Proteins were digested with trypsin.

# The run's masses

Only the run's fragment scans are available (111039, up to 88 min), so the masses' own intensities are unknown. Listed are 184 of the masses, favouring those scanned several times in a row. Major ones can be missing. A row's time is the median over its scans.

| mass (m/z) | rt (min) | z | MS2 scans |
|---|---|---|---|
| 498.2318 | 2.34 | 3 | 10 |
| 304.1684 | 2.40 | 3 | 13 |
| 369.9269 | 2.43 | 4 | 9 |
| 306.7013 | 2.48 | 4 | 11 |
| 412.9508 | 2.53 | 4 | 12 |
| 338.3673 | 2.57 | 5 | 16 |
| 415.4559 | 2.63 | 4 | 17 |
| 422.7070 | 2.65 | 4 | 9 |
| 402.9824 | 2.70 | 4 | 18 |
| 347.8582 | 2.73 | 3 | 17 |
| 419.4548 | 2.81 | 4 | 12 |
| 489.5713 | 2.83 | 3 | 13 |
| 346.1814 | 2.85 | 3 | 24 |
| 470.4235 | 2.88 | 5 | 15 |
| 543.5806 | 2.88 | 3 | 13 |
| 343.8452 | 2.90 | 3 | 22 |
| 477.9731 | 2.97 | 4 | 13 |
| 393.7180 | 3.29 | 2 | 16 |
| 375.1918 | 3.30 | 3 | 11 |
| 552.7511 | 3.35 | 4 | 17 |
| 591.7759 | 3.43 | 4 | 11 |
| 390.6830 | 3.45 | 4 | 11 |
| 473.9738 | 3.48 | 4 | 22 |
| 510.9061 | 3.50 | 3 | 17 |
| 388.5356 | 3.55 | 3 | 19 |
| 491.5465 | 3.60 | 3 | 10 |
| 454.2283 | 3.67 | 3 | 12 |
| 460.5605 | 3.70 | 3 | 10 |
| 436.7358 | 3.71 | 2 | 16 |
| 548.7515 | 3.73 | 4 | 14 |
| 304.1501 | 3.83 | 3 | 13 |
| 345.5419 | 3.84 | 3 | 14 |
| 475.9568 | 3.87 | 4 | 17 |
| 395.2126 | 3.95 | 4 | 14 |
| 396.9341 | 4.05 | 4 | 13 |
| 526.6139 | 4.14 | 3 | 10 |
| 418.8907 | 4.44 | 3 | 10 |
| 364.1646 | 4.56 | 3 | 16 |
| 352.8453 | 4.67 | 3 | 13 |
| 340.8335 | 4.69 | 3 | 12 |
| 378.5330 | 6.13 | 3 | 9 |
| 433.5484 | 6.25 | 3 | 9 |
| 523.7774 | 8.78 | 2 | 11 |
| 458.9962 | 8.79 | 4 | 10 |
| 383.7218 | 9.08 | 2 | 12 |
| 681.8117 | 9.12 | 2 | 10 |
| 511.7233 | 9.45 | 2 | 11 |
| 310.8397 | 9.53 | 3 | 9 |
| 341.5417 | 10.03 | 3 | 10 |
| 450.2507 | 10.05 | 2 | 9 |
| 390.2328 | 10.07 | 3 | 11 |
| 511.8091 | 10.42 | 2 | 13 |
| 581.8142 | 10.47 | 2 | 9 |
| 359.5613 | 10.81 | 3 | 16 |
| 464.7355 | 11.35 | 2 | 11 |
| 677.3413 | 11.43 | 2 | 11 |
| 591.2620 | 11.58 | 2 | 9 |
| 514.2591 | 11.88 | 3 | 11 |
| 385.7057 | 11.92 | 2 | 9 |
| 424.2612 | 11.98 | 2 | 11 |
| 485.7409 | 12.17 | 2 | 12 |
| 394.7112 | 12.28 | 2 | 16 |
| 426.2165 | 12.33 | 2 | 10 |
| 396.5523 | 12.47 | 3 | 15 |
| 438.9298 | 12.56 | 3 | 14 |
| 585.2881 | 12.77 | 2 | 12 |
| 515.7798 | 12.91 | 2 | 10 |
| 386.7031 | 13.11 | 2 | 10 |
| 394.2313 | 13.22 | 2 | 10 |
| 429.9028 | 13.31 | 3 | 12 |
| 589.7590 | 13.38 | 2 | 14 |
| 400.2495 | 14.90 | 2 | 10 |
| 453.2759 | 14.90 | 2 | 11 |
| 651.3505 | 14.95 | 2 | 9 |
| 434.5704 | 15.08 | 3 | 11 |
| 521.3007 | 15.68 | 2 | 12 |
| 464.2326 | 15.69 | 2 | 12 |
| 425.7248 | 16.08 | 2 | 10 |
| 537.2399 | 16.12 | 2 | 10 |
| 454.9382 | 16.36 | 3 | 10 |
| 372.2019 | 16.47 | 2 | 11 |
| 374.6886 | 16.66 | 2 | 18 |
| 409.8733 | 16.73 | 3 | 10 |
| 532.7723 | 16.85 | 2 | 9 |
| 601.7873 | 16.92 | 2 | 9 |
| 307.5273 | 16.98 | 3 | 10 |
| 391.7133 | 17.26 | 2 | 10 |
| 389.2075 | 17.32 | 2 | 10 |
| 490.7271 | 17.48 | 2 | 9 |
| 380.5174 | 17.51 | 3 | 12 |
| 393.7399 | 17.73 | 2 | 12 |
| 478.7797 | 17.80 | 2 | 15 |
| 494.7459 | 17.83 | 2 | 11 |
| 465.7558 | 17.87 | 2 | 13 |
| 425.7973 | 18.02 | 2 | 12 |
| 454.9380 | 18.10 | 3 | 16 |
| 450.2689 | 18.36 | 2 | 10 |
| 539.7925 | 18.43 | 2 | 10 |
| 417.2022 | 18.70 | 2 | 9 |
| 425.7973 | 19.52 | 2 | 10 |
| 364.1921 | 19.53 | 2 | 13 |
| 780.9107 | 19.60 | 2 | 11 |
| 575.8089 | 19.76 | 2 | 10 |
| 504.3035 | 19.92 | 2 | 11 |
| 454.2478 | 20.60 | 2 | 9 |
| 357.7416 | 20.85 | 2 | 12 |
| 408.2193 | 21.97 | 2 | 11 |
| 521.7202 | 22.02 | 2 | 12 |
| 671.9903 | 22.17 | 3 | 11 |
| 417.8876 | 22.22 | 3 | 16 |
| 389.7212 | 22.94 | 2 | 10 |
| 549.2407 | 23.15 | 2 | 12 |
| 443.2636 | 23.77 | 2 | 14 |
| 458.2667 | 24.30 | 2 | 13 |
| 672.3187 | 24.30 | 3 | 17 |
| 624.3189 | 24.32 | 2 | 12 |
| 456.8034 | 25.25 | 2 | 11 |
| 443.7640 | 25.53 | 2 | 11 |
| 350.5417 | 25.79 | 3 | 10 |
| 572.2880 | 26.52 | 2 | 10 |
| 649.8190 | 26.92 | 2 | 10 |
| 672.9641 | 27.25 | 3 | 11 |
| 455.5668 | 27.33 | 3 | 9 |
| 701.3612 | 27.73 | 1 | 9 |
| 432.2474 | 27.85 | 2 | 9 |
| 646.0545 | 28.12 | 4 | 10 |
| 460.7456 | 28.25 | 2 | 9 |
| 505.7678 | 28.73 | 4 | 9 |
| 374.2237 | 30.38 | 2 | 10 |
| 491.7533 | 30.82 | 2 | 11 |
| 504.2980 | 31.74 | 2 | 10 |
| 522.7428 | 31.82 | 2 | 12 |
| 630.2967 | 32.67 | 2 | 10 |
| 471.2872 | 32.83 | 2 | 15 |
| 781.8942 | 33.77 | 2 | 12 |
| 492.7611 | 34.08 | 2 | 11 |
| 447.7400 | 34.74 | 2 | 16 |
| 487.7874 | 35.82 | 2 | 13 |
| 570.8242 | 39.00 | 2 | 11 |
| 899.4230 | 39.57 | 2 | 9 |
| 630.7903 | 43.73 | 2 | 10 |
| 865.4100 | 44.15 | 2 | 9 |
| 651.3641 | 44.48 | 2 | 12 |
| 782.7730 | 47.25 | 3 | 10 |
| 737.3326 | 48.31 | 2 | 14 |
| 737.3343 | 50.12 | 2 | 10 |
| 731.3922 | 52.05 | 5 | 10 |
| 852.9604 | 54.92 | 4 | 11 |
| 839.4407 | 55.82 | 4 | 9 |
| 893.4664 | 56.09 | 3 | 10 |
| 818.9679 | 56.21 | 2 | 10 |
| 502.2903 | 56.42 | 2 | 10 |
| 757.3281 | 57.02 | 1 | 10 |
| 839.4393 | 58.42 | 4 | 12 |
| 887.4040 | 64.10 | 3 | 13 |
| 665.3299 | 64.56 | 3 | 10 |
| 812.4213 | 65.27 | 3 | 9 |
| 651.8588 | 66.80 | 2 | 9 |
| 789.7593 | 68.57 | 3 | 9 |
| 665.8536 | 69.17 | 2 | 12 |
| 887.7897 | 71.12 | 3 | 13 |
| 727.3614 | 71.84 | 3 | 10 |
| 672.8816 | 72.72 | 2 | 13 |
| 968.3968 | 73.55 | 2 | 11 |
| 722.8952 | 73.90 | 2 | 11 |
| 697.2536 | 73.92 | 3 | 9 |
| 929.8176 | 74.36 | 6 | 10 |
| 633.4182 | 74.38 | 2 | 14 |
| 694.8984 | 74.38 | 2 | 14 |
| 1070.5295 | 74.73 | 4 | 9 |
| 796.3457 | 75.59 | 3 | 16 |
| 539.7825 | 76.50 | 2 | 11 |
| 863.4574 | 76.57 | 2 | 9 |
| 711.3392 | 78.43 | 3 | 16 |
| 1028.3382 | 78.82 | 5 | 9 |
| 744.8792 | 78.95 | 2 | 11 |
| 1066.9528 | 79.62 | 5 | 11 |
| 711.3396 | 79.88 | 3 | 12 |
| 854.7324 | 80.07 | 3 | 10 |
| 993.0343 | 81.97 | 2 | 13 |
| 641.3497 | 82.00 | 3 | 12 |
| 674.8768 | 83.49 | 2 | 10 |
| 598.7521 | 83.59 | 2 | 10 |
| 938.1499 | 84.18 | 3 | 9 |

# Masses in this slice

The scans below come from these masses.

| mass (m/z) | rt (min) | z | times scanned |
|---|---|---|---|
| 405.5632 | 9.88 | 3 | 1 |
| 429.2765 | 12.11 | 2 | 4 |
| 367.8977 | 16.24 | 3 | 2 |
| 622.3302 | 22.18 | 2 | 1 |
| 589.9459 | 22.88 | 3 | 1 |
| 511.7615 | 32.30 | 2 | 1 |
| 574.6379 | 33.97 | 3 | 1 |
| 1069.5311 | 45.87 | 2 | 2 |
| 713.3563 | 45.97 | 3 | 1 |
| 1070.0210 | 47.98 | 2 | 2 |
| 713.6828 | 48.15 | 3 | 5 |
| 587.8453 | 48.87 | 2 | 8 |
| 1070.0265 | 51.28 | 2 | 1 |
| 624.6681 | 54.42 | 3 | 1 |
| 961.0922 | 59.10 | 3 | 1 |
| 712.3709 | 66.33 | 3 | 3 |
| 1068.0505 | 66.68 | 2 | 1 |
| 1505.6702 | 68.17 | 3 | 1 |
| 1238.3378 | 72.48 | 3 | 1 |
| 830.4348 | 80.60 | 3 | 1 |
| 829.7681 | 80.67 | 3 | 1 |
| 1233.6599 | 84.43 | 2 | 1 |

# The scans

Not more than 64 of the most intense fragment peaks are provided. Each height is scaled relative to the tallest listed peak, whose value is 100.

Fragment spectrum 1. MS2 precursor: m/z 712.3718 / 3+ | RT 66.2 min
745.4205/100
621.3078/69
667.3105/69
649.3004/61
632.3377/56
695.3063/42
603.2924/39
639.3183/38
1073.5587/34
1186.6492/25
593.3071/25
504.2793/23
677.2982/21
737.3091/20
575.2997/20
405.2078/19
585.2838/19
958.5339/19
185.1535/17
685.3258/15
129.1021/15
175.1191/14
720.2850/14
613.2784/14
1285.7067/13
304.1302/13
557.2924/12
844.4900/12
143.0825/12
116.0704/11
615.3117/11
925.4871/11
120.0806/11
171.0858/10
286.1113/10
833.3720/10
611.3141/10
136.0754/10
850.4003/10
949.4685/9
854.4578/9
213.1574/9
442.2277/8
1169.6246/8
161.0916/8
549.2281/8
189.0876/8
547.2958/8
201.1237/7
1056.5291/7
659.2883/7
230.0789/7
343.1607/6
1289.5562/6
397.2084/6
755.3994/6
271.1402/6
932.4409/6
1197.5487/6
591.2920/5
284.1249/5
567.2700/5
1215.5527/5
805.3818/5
Assignments: 175.1191 [y1], 405.2078 [y3], 504.2793 [y4], 632.3377 [y5], 745.4205 [y6], 844.4900 [y7], 958.5339 [y8], 1073.5587 [y9], 1186.6492 [y10], 1285.7067 [y11], 189.0876 [b2], 737.3091 [b7], 850.4003 [b8], 949.4685 [b9], 615.3117 [y5-NH3], 1056.5291 [y9-NH3], 1169.6246 [y10-NH3], 720.2850 [b7-NH3], 833.3720 [b8-NH3], 932.4409 [b9-NH3], 161.0916 [a2], 271.1402 [internal-GNV], 343.1607 [internal-LDN], 442.2277 [internal-VLDN], 136.0754 [immonium Y]
Peptide matches:
  STDYGNVLVLDNVIQVTER (confidence 99%)

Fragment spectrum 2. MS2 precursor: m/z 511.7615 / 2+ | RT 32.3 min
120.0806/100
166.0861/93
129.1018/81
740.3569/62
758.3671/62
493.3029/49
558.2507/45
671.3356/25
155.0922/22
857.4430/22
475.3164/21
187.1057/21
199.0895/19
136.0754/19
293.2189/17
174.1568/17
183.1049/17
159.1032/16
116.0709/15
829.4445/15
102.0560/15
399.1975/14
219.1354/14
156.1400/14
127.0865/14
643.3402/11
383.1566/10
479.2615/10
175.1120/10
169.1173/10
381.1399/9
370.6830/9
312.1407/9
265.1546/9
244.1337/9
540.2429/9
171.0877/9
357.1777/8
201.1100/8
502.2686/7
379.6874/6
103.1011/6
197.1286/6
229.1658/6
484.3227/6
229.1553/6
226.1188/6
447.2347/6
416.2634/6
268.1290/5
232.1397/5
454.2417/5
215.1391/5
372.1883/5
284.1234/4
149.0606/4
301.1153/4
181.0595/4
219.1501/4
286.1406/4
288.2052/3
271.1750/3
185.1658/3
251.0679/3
Assignments: 166.0861 [y1], 265.1546 [y2], 372.1883 [b4], 558.2507 [b6], 671.3356 [b7], 758.3671 [b8], 379.6874 [b8++], 857.4430 [b9], 226.1188 [b3-NH3], 540.2429 [b6-H2O], 740.3569 [b8-H2O], 370.6830 [b8-H2O++], 643.3402 [a7], 829.4445 [a9], 187.1057 [internal-SV], 301.1153 [internal-GGEG], 102.0560 [immonium E], 120.0806 [immonium F]
Peptide matches:
  KGGEGEISVF (confidence 99%)

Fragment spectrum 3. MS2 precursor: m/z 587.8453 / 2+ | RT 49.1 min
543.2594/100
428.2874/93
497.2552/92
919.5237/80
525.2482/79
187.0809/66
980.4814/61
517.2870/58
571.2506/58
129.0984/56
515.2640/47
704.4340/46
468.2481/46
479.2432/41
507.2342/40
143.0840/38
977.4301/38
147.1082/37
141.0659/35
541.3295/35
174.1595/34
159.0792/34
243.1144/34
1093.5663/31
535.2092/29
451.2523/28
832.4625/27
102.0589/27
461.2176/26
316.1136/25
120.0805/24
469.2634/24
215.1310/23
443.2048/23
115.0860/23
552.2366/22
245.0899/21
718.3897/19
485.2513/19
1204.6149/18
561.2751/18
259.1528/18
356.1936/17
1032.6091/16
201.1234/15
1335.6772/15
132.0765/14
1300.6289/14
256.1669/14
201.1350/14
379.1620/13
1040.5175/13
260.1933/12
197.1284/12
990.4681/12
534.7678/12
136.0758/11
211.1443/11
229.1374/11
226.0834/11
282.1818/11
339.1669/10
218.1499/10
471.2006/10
Assignments: 260.1933 [y2], 428.2874 [y4], 704.4340 [y6], 919.5237 [y8], 1032.6091 [y9], 143.0840 [b2], 256.1669 [b3], 115.0860 [a2], 136.0758 [immonium Y]
Peptide matches:
  AALSQYLPALK (confidence 99%)
Looks chimeric with: ADEINQIFDHISYAK (3+), giving 218.1499 [y2], 316.1136 [b3], 468.2481 [y4], 718.3897 [y6], 980.4814 [y8], 1093.5663 [y9], 1335.6772 [y11]

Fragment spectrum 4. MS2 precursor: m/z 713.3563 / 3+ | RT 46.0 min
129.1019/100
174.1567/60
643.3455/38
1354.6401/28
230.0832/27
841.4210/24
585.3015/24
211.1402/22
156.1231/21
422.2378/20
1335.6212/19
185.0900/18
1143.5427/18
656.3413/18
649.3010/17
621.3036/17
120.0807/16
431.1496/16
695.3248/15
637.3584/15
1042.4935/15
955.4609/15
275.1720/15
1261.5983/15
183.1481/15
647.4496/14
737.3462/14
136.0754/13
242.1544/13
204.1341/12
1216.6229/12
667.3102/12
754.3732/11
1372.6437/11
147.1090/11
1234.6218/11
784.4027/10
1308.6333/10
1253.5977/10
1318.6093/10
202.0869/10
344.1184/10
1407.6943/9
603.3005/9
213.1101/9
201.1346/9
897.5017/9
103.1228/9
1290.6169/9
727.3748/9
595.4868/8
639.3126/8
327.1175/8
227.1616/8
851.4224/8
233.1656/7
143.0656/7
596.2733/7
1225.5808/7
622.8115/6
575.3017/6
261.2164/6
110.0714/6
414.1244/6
Assignments: 204.1341 [y2], 275.1720 [y3], 422.2378 [y4], 585.3015 [y5], 656.3413 [y6], 727.3748 [y7], 784.4027 [y8], 841.4210 [y9], 955.4609 [y10], 1042.4935 [y11], 1143.5427 [y12], 344.1184 [b3], 431.1496 [b4], 754.3732 [b7], 1354.6401 [b13], 129.1019 [y1-H2O], 639.3126 [y6-NH3], 1253.5977 [y13-H2O], 414.1244 [b4-NH3], 737.3462 [b7-NH3], 120.0807 [immonium F], 136.0754 [immonium Y]
Peptide matches:
  DNNSPIILQTSNGGAAYFAGK (confidence 99%)

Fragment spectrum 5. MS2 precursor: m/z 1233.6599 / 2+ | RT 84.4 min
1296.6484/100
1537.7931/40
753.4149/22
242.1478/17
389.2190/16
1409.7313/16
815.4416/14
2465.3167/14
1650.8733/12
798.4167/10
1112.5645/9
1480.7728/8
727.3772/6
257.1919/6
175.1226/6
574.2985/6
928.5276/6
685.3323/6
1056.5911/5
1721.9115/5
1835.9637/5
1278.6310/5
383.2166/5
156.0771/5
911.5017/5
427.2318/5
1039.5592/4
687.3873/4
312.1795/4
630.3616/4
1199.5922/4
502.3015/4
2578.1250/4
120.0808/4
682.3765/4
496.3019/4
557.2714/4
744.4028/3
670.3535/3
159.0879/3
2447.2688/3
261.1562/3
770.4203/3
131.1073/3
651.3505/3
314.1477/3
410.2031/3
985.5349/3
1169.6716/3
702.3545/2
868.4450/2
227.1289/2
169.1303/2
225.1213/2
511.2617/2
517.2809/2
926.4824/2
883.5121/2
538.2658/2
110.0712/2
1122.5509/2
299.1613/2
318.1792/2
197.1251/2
Assignments: 312.1795 [y2], 383.2166 [y3], 496.3019 [y4], 682.3765 [y5], 753.4149 [y6], 868.4450 [y7], 1112.5645 [y9], 1199.5922 [y10], 1296.6484 [y11], 1409.7313 [y12], 1480.7728 [y13], 1537.7931 [y14], 1650.8733 [y15], 1721.9115 [y16], 1835.9637 [y17], 242.1478 [b2], 389.2190 [b3], 502.3015 [b4], 630.3616 [b5], 744.4028 [b6], 815.4416 [b7], 928.5276 [b8], 985.5349 [b9], 1056.5911 [b10], 1169.6716 [b11], 1278.6310 [y11-H2O], 225.1213 [b2-NH3], 727.3772 [b6-NH3], 798.4167 [b7-NH3], 911.5017 [b8-NH3], 1039.5592 [b10-NH3], 2465.3167 [parent], 314.1477 [internal-QNA], 427.2318 [internal-LQNA], 517.2809 [internal-QFLQ], 110.0712 [immonium H], 120.0808 [immonium F]
Peptide matches:
  LQFLQNAIGAIPSPFDAWLAHR at M+1 (confidence 99%)

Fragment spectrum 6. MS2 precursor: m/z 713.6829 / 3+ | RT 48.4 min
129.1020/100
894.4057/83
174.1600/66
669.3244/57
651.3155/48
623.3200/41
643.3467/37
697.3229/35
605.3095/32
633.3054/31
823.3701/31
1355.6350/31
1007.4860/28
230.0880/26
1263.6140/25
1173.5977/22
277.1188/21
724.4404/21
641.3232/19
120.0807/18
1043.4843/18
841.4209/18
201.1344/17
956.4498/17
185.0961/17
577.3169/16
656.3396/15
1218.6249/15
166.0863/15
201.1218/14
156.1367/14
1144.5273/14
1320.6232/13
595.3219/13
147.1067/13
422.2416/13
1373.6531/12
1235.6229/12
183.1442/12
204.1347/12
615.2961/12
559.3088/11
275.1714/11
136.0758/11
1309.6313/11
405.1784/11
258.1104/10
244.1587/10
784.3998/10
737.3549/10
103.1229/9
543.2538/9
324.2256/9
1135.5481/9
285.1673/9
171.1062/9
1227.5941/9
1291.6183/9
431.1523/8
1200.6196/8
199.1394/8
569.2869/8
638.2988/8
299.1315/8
Relative to scan 4, this peptide measures about 0.98 Da heavier. Shared peaks include scan 4's b4, y2, y3, y4, y6, y8 and y9. Shifted by that mass: that scan's b13 to 1355.6350, y10 to 956.4498, y11 to 1043.4843, y12 to 1144.5273.
Assignments: 204.1347 [y2], 275.1714 [y3], 422.2416 [y4], 656.3396 [y6], 784.3998 [y8], 841.4209 [y9], 956.4498 [y10], 1043.4843 [y11], 1144.5273 [y12], 431.1523 [b4], 1355.6350 [b13], 129.1020 [y1-H2O], 737.3549 [b7-NH3], 120.0807 [immonium F], 136.0758 [immonium Y]
Peptide matches:
  DNNSPIILQTSN[Deamidated]GGAAYFAGK (confidence 99%)

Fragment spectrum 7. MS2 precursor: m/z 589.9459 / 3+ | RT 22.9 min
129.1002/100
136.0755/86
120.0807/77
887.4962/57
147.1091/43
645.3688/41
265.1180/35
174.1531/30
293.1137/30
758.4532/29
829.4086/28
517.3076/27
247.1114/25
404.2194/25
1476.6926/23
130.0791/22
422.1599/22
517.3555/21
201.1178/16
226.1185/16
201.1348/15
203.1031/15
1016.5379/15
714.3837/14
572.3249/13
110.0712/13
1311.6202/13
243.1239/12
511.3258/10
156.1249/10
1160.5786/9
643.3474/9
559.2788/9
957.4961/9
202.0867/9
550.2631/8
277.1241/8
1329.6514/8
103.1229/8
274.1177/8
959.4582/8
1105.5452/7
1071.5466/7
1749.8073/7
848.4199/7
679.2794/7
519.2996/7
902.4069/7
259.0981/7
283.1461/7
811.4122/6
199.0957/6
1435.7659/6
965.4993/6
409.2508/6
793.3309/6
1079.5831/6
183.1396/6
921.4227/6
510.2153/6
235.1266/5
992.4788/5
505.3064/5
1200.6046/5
Assignments: 409.2508 [y3], 643.3474 [y5], 714.3837 [y6], 829.4086 [y7], 957.4961 [y8], 1071.5466 [y9], 1200.6046 [y10], 1329.6514 [y11], 1476.6926 [y12], 811.4122 [y7-H2O], 1311.6202 [y11-H2O], 274.1177 [b2-H2O], 679.2794 [b5-H2O], 793.3309 [b6-H2O], 921.4227 [b7-H2O], 120.0807 [immonium F], 136.0755 [immonium Y]
Peptide matches:
  QYFEENKDASFYVK (confidence 99%)
Looks chimeric with: YEELQITAGR (2+), giving 293.1137 [b2], 422.1599 [b3], 517.3076 [y5], 645.3688 [y6], 758.4532 [y7], 887.4962 [y8], 1016.5379 [y9]

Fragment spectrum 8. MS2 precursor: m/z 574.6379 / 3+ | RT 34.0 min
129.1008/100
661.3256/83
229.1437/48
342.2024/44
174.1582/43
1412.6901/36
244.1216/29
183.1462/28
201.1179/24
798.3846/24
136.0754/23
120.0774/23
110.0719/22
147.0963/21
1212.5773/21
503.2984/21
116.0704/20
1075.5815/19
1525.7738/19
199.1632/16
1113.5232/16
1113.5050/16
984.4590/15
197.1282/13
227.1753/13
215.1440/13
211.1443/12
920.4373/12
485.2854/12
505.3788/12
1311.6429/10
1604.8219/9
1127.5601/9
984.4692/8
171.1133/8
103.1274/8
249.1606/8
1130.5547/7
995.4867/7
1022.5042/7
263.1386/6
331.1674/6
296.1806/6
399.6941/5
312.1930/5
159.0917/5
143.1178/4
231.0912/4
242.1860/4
Assignments: 661.3256 [y6], 331.1674 [y6++], 798.3846 [y7], 399.6941 [y7++], 984.4692 [y8], 1113.5050 [y9], 1212.5773 [y10], 1311.6429 [y11], 1412.6901 [y12], 1525.7738 [y13], 197.1282 [b2], 1604.8219 [y14-H2O], 312.1930 [internal-PLT], 110.0719 [immonium H], 159.0917 [immonium W]
Peptide matches:
  VPLTVVEWHPSNSTR (confidence 99%)

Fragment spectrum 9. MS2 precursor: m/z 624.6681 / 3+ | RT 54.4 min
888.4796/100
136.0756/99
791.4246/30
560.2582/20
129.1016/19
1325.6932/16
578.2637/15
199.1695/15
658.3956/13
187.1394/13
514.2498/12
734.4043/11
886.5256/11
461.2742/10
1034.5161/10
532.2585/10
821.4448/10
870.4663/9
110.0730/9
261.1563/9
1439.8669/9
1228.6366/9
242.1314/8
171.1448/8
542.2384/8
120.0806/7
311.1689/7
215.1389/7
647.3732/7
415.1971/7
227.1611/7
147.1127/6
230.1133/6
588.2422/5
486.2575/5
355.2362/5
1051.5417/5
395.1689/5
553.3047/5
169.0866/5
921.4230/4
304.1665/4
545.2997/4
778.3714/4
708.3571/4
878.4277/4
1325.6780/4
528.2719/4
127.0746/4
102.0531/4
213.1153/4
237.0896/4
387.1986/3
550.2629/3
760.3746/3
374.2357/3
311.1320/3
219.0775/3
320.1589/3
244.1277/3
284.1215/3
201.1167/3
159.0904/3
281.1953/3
Assignments: 147.1127 [y1], 261.1563 [y2], 374.2357 [y3], 461.2742 [y4], 647.3732 [y6], 734.4043 [y7], 791.4246 [y8], 888.4796 [y9], 1051.5417 [y10], 355.2362 [b3], 658.3956 [b6], 129.1016 [y1-H2O], 244.1277 [y2-NH3], 870.4663 [y9-H2O], 1034.5161 [y10-NH3], 304.1665 [internal-FGV], 320.1589 [internal-GVY], 120.0806 [immonium F], 136.0756 [immonium Y]
Peptide matches:
  LLQFGVYYPGSSVSLNK (confidence 99%)

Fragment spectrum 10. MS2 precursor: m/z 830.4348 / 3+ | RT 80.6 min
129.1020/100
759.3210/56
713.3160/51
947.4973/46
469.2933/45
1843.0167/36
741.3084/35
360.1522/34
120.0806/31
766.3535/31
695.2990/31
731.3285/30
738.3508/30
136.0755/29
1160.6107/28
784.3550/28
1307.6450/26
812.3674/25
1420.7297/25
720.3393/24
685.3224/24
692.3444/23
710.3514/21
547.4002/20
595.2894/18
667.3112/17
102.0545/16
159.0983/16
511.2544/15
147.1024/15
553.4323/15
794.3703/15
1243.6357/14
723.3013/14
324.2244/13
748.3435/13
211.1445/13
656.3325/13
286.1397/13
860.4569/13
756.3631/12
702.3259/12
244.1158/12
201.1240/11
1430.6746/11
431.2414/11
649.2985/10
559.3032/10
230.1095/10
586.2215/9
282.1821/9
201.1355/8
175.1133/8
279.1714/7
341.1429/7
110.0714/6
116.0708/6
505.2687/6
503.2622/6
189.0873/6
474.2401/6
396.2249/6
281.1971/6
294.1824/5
Assignments: 294.1824 [y2], 431.2414 [y3], 559.3032 [y4], 860.4569 [y7], 947.4973 [y8], 1160.6107 [y10], 1307.6450 [y11], 1420.7297 [y12], 1843.0167 [y16], 286.1397 [b3], 129.1020 [a2], 360.1522 [internal-STGN], 474.2401 [internal-VLM[Oxidation]N], 102.0545 [immonium E], 110.0714 [immonium H], 120.0806 [immonium F]
Peptide matches:
  GVESTGNPILVLM[Oxidation]NVSSTLQHFK at M+2 (confidence 80%)
  GVESTGN[Deamidated]PILVLM[Oxidation]NVSSTLQHFK at M+1 (confidence 10%)

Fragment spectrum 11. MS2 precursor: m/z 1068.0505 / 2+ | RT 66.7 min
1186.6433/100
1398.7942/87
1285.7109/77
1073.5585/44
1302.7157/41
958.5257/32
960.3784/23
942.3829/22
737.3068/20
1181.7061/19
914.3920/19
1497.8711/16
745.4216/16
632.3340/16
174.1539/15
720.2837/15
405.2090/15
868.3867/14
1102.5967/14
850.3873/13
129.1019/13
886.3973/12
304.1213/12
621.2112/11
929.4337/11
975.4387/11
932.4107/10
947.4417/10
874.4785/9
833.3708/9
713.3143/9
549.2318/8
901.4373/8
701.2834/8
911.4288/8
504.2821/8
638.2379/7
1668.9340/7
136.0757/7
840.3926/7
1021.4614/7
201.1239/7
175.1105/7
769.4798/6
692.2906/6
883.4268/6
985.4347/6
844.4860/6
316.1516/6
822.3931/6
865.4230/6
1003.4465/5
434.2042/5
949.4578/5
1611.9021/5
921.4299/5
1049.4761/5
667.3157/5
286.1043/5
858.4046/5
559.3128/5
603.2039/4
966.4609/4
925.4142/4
The same neutral mass as scan 1, at another charge and at about the same time. Shared peaks include scan 1's y4, y5, y6, y7, y8, y9, y10 and y11.
Assignments: 405.2090 [y3], 504.2821 [y4], 632.3340 [y5], 745.4216 [y6], 844.4860 [y7], 958.5257 [y8], 1073.5585 [y9], 1186.6433 [y10], 1285.7109 [y11], 1398.7942 [y12], 1497.8711 [y13], 1611.9021 [y14], 1668.9340 [y15], 638.2379 [b6], 737.3068 [b7], 850.3873 [b8], 949.4578 [b9], 286.1043 [b3-H2O], 621.2112 [b6-NH3], 720.2837 [b7-NH3], 833.3708 [b8-NH3], 822.3931 [a8], 201.1239 [internal-VT], 434.2042 [internal-YGNV], 136.0757 [immonium Y]
Peptide matches:
  STDYGNVLVLDNVIQVTER (confidence 99%)

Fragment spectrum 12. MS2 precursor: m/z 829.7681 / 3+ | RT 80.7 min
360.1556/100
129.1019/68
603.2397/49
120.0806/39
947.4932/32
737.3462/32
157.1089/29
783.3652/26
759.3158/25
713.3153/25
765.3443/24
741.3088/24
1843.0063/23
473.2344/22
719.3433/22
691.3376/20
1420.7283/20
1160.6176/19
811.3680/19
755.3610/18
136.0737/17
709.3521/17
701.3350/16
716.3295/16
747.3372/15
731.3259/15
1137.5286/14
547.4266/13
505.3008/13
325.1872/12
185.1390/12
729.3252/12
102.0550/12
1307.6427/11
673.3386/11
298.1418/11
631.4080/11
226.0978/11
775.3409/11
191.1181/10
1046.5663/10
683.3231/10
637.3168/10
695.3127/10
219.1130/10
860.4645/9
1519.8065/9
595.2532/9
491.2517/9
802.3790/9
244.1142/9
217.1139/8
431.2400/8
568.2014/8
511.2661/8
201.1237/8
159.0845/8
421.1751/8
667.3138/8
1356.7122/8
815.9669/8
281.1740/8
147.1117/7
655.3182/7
Assignments: 147.1117 [y1], 431.2400 [y3], 860.4645 [y7], 947.4932 [y8], 1046.5663 [y9], 1160.6176 [y10], 1307.6427 [y11], 1420.7283 [y12], 1519.8065 [y13], 1843.0063 [y16], 129.1019 [a2], 325.1872 [internal-NPI], 102.0550 [immonium E], 120.0806 [immonium F]
Peptide matches:
  GVESTGNPILVLM[Oxidation]NVSSTLQHFK (confidence 90%)

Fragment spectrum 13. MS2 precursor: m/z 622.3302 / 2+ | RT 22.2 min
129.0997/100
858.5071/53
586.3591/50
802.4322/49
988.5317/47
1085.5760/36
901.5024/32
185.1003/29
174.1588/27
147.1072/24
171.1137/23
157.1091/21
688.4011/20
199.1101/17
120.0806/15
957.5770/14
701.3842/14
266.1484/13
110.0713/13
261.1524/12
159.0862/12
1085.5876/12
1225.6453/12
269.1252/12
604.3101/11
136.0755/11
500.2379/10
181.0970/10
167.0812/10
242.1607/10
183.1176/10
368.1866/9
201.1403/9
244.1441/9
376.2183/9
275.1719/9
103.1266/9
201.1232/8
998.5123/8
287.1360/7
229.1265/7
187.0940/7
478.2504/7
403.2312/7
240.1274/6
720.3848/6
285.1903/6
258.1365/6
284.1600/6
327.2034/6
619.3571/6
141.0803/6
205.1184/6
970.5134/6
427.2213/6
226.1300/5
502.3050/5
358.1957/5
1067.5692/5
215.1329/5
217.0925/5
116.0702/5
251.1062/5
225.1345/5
Assignments: 275.1719 [y3], 376.2183 [y4], 586.3591 [y6], 701.3842 [y7], 802.4322 [y8], 901.5024 [y9], 988.5317 [y10], 1085.5876 [y11], 201.1232 [y2-NH3], 970.5134 [y10-H2O], 1067.5692 [y11-H2O], 266.1484 [internal-PSV-H2O], 284.1600 [internal-PSV], 427.2213 [internal-TDPL], 500.2379 [internal-PSVTD]
Peptide matches:
  GTPSVTDPLTGAK (confidence 99%)

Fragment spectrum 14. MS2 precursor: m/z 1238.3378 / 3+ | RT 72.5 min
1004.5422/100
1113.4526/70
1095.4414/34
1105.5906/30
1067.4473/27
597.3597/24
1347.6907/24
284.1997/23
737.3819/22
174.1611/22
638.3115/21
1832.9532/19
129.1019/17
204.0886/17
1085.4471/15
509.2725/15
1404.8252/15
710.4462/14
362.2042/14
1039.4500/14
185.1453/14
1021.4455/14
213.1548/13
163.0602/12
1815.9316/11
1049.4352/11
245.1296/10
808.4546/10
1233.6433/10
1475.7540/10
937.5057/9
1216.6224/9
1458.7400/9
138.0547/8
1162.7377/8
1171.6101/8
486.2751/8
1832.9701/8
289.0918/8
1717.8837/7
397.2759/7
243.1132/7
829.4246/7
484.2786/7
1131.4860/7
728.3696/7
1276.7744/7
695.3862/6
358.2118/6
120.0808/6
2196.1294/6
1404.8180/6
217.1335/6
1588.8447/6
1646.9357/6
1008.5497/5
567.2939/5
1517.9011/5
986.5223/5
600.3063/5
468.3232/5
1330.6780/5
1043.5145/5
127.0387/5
Assignments: 362.2042 [y3], 509.2725 [y4], 638.3115 [y5], 737.3819 [y6], 1004.5422 [y9], 1105.5906 [y10], 1233.6433 [y11], 1347.6907 [y12], 1475.7540 [y13], 1588.8447 [y14], 1832.9532 [y16], 2196.1294 [y19], 284.1997 [b3], 397.2759 [b4], 468.3232 [b5], 597.3597 [b6], 710.4462 [b7], 1162.7377 [b11], 1276.7744 [b12], 1404.8180 [b13], 1517.9011 [b14], 1646.9357 [b15], 129.1019 [y1-H2O], 986.5223 [y9-H2O], 1216.6224 [y11-NH3], 1330.6780 [y12-NH3], 1458.7400 [y13-NH3], 1717.8837 [y15-H2O], 1815.9316 [y16-NH3], 217.1335 [internal-PF-CO], 245.1296 [internal-PF], 358.2118 [internal-PFL], 486.2751 [internal-PFLQ], 728.3696 [internal-PFLQNQ], 120.0808 [immonium F]
Peptide matches:
  VLAIAEIKPQVNQIEFSPFLQNQTPGIVEFSQK (confidence 99%)

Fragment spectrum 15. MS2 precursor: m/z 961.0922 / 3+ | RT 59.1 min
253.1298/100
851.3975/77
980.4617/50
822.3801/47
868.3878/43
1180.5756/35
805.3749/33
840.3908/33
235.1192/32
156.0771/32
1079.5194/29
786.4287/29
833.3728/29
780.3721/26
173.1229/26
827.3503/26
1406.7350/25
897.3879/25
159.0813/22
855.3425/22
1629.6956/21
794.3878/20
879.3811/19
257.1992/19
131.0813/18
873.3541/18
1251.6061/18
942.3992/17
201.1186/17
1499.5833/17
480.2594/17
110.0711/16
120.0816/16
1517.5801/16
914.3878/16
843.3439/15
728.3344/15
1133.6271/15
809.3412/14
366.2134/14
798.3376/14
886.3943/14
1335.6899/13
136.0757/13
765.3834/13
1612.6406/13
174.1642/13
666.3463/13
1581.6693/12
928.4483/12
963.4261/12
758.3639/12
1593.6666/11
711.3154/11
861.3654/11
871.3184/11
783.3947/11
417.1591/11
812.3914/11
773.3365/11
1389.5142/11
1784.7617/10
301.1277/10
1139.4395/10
Assignments: 156.0771 [y1], 253.1298 [y2], 366.2134 [y3], 480.2594 [y4], 666.3463 [y5], 780.3721 [y6], 980.4617 [y8], 1079.5194 [y9], 1180.5756 [y10], 1251.6061 [y11], 1139.4395 [b10], 1389.5142 [b12], 1517.5801 [b13], 235.1192 [y2-H2O], 963.4261 [y8-NH3], 1499.5833 [b13-H2O], 1612.6406 [b14-H2O], 1784.7617 [b16-H2O], 942.3992 [b17-H2O++], 131.0813 [a2], 110.0711 [immonium H], 120.0816 [immonium F], 136.0757 [immonium Y]
Peptide matches:
  GTSDDTFYDHYSQLATVEANWNLPH (confidence 99%)

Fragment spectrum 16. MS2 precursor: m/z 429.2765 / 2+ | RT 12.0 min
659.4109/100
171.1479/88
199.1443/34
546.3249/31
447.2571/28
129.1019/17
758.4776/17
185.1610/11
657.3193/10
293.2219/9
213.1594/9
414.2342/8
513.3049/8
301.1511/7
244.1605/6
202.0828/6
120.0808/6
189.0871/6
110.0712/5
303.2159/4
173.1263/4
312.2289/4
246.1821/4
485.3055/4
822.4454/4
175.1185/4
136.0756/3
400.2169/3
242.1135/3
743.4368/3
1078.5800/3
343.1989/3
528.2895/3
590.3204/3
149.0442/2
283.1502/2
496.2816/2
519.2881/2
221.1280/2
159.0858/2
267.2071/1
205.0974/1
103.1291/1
Assignments: 246.1821 [y2], 447.2571 [y4], 546.3249 [y5], 659.4109 [y6], 758.4776 [y7], 199.1443 [b2], 312.2289 [b3], 129.1019 [y1-H2O], 343.1989 [y3-NH3], 171.1479 [a2], 202.0828 [internal-SN], 213.1594 [internal-VL], 301.1511 [internal-VSN], 400.2169 [internal-VSNV], 414.2342 [internal-LVSN]
Peptide matches:
  VVLVSNVK (confidence 99%)

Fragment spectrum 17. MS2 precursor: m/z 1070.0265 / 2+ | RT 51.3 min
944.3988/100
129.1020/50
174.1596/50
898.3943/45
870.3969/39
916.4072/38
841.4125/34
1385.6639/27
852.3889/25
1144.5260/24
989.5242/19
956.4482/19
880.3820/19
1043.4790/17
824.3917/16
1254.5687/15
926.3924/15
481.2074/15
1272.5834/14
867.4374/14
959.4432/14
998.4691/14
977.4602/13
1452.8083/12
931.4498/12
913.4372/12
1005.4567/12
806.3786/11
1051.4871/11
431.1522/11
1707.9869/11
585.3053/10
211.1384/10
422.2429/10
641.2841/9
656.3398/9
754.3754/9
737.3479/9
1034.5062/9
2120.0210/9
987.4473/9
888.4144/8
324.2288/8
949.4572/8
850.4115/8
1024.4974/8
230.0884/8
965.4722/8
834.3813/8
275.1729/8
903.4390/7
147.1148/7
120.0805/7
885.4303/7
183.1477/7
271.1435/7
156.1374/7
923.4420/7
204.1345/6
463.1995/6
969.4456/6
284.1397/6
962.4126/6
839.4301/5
The same neutral mass as scan 6, at another charge, but 3 min later. Recurring here: that scan's y2, y3, y4, y6, y9, y10, y11 and y12.
Assignments: 147.1148 [y1], 204.1345 [y2], 275.1729 [y3], 422.2429 [y4], 585.3053 [y5], 656.3398 [y6], 841.4125 [y9], 956.4482 [y10], 1043.4790 [y11], 1144.5260 [y12], 1272.5834 [y13], 1385.6639 [y14], 431.1522 [b4], 641.2841 [b6], 754.3754 [b7], 129.1020 [y1-H2O], 824.3917 [y9-NH3], 1254.5687 [y13-H2O], 737.3479 [b7-NH3], 324.2288 [internal-PII], 120.0805 [immonium F]
Peptide matches:
  DNNSPIILQTSN[Deamidated]GGAAYFAGK (confidence 99%)

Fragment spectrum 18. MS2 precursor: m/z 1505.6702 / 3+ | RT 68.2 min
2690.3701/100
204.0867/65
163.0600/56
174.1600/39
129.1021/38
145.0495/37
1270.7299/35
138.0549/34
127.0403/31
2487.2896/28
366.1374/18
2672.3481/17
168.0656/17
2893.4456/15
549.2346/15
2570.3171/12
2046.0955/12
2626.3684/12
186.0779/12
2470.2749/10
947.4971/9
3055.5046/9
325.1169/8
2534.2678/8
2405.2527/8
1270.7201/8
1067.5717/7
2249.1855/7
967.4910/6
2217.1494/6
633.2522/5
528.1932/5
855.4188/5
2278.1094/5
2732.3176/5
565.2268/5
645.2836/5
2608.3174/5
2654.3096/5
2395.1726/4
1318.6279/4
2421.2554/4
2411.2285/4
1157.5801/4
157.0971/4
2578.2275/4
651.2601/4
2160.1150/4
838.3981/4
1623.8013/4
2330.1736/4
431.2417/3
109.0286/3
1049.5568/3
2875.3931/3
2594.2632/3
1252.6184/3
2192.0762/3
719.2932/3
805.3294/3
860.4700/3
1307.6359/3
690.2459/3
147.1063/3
Assignments: 431.2417 [y3], 860.4700 [y7], 947.4971 [y8], 1307.6359 [y11], 157.0971 [b2], 645.2836 [b7], 855.4188 [b9], 1067.5717 [b11], 1157.5801 [y21-NH3++], 838.3981 [b9-NH3], 1049.5568 [b11-H2O], 129.1021 [a2], 138.0549 [HexNAc fragment oxonium], 168.0656 [HexNAc-2H2O oxonium], 186.0779 [HexNAc-H2O oxonium], 204.0867 [HexNAc oxonium], 366.1374 [HexHexNAc oxonium], 528.1932 [Hex2HexNAc oxonium], 2487.2896 [Y0], 2690.3701 [Y1], 2893.4456 [Y2], 3055.5046 [Y3]
Peptide matches:
  GVESTGNPILVLM[Oxidation]N[Glycan:HexNAc2Hex10]VSSTLQHFK at M+1 (confidence 90%)

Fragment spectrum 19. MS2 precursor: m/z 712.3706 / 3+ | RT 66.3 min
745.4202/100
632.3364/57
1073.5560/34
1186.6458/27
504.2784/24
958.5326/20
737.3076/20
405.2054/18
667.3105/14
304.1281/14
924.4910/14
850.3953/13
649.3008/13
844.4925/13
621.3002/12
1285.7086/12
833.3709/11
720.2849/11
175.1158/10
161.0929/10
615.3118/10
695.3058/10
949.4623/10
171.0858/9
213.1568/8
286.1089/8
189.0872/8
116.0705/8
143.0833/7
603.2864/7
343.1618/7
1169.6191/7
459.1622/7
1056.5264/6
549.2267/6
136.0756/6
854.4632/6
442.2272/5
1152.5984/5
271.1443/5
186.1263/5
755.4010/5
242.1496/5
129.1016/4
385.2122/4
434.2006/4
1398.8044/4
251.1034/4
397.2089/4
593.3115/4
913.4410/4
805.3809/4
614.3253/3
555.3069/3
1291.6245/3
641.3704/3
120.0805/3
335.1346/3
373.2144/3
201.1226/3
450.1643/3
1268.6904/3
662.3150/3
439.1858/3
The same neutral mass as scan 11, in a different charge state and at about the same time. Shared peaks include scan 11's y5, y6, y7, y8, y9, y10, y11 and y12.
Assignments: 405.2054 [y3], 504.2784 [y4], 632.3364 [y5], 745.4202 [y6], 373.2144 [y6++], 844.4925 [y7], 958.5326 [y8], 1073.5560 [y9], 1186.6458 [y10], 1285.7086 [y11], 1398.8044 [y12], 189.0872 [b2], 737.3076 [b7], 850.3953 [b8], 949.4623 [b9], 1291.6245 [b12], 614.3253 [y5-H2O], 615.3118 [y5-NH3], 1056.5264 [y9-NH3], 1169.6191 [y10-NH3], 1268.6904 [y11-NH3], 720.2849 [b7-NH3], 833.3709 [b8-NH3], 161.0929 [a2], 201.1226 [internal-VT], 242.1496 [internal-IQ], 335.1346 [internal-YGN], 343.1618 [internal-LDN], 434.2006 [internal-YGNV], 442.2272 [internal-VLDN], 450.1643 [internal-DYGN], 136.0756 [immonium Y]
Peptide matches:
  STDYGNVLVLDNVIQVTER (confidence 99%)

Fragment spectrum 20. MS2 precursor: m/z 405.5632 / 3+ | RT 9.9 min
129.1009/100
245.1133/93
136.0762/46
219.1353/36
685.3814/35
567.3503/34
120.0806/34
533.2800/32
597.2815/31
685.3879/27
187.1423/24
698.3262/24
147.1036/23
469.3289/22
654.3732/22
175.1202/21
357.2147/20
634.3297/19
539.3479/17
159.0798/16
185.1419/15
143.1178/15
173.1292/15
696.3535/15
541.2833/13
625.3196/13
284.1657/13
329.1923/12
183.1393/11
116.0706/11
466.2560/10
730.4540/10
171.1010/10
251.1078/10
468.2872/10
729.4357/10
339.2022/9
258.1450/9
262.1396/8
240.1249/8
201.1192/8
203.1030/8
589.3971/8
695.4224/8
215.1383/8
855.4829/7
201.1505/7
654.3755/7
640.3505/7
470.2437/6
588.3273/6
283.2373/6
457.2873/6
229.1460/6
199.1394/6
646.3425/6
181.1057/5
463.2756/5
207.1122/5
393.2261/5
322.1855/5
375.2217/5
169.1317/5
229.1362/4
Assignments: 175.1202 [y1], 329.1923 [y3], 457.2873 [y4], 229.1460 [y4++], 588.3273 [y5], 685.3814 [y6], 855.4829 [y8]
Peptide matches:
  TGTVGIPMKPGR at M+1 (confidence 90%)

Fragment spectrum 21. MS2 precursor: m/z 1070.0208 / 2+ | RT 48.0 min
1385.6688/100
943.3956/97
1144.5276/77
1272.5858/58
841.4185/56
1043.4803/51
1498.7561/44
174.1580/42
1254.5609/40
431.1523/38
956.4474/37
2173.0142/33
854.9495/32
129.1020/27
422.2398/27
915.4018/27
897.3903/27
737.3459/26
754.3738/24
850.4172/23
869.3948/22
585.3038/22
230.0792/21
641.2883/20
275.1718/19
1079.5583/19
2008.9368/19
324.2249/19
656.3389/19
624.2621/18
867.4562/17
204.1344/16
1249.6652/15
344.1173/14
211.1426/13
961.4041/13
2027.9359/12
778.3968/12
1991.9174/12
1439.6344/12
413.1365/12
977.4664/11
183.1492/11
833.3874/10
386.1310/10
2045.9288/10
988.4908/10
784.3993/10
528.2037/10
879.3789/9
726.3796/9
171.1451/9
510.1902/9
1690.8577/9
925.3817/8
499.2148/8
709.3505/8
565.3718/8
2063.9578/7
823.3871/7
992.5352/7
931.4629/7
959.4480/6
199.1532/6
The same neutral mass as scan 6, in a different charge state and at about the same time. Recurring here: scan 6's y3, y4, y6, y8, y9, y10, y11 and y12.
Assignments: 204.1344 [y2], 275.1718 [y3], 422.2398 [y4], 585.3038 [y5], 656.3389 [y6], 784.3993 [y8], 841.4185 [y9], 956.4474 [y10], 1043.4803 [y11], 1144.5276 [y12], 1272.5858 [y13], 1385.6688 [y14], 1498.7561 [y15], 854.9495 [y17++], 230.0792 [b2], 344.1173 [b3], 431.1523 [b4], 528.2037 [b5], 641.2883 [b6], 754.3738 [b7], 867.4562 [b8], 129.1020 [y1-H2O], 510.1902 [b5-H2O], 624.2621 [b6-NH3], 737.3459 [b7-NH3], 726.3796 [a7], 183.1492 [internal-PI-CO], 211.1426 [internal-PI], 565.3718 [internal-PIILQ]
Peptide matches:
  DNNSPIILQTSN[Deamidated]GGAAYFAGK (confidence 99%)

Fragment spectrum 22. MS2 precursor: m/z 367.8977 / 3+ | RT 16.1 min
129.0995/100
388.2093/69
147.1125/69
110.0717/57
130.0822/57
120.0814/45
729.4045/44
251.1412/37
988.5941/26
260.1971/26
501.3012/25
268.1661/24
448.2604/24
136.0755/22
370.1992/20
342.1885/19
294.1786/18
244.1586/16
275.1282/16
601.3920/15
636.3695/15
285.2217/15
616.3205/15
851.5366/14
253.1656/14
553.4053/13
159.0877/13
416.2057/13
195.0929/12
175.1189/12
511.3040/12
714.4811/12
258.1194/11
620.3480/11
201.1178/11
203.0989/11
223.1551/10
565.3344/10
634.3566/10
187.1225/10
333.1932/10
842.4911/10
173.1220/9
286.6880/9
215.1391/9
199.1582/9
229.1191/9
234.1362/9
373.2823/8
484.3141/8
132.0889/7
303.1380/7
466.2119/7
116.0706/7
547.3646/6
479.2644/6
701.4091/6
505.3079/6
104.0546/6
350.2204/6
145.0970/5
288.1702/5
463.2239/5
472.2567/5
Assignments: 147.1125 [y1], 260.1971 [y2], 373.2823 [y3], 601.3920 [y5], 714.4811 [y6], 851.5366 [y7], 988.5941 [y8], 388.2093 [b3], 729.4045 [b6], 842.4911 [b7], 484.3141 [y4-H2O], 370.1992 [b3-H2O], 223.1551 [a2], 701.4091 [a6], 350.2204 [internal-HIV], 479.2644 [internal-HIVE], 110.0717 [immonium H]
Peptide matches:
  LHHIVELLK (confidence 99%)

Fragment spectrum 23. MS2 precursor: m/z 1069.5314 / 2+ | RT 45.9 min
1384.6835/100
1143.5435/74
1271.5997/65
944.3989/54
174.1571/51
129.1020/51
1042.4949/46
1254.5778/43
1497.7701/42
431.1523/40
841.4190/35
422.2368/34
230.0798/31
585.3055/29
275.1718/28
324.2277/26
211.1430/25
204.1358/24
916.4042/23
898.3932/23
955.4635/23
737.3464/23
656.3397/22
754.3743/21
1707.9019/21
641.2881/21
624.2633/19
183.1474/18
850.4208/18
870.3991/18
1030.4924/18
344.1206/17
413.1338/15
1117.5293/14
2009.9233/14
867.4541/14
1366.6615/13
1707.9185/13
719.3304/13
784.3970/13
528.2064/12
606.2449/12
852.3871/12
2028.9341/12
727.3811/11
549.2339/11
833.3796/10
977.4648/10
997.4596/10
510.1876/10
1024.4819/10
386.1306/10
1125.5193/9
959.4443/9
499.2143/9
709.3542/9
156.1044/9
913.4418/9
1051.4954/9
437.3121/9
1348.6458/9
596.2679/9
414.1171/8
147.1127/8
Same neutral mass as scan 4, at another charge and at about the same time. The peaks in common include scan 4's y5, y6, y7, y8, y9, y10, y11 and y12.
Assignments: 147.1127 [y1], 204.1358 [y2], 275.1718 [y3], 422.2368 [y4], 585.3055 [y5], 656.3397 [y6], 727.3811 [y7], 784.3970 [y8], 841.4190 [y9], 955.4635 [y10], 1042.4949 [y11], 1143.5435 [y12], 1271.5997 [y13], 1384.6835 [y14], 1497.7701 [y15], 1707.9019 [y17], 230.0798 [b2], 344.1206 [b3], 431.1523 [b4], 528.2064 [b5], 641.2881 [b6], 754.3743 [b7], 867.4541 [b8], 129.1020 [y1-H2O], 1024.4819 [y11-H2O], 1254.5778 [y13-NH3], 1366.6615 [y14-H2O], 624.2633 [b6-NH3], 737.3464 [b7-NH3], 850.4208 [b8-NH3], 183.1474 [internal-PI-CO], 211.1430 [internal-PI], 324.2277 [internal-PII], 437.3121 [internal-PIIL]
Peptide matches:
  DNNSPIILQTSNGGAAYFAGK (confidence 99%)

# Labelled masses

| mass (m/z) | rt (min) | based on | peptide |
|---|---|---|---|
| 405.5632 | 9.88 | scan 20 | TGTVGIPMKPGR at M+1 |
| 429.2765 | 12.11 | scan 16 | VVLVSNVK |
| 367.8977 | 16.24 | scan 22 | LHHIVELLK |
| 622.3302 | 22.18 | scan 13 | GTPSVTDPLTGAK |
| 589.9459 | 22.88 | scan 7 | QYFEENKDASFYVK |
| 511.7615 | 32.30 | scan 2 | KGGEGEISVF |
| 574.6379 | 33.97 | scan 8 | VPLTVVEWHPSNSTR |
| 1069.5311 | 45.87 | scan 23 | DNNSPIILQTSNGGAAYFAGK |
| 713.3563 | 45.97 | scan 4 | DNNSPIILQTSNGGAAYFAGK |
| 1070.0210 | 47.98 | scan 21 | DNNSPIILQTSN[Deamidated]GGAAYFAGK |
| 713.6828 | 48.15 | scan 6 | DNNSPIILQTSN[Deamidated]GGAAYFAGK |
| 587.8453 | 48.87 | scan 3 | AALSQYLPALK |
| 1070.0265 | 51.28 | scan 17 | DNNSPIILQTSN[Deamidated]GGAAYFAGK |
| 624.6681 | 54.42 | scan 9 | LLQFGVYYPGSSVSLNK |
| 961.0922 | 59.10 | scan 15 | GTSDDTFYDHYSQLATVEANWNLPH |
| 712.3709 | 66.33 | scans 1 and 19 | STDYGNVLVLDNVIQVTER |
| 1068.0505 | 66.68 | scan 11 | STDYGNVLVLDNVIQVTER |
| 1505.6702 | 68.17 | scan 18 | GVESTGNPILVLM[Oxidation]N[Glycan:HexNAc2Hex10]VSSTLQHFK at M+1 |
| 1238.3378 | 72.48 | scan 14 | VLAIAEIKPQVNQIEFSPFLQNQTPGIVEFSQK |
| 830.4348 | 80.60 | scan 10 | GVESTGNPILVLM[Oxidation]NVSSTLQHFK at M+2 (uncertain) |
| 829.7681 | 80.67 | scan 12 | GVESTGNPILVLM[Oxidation]NVSSTLQHFK |
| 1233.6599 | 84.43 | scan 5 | LQFLQNAIGAIPSPFDAWLAHR at M+1 |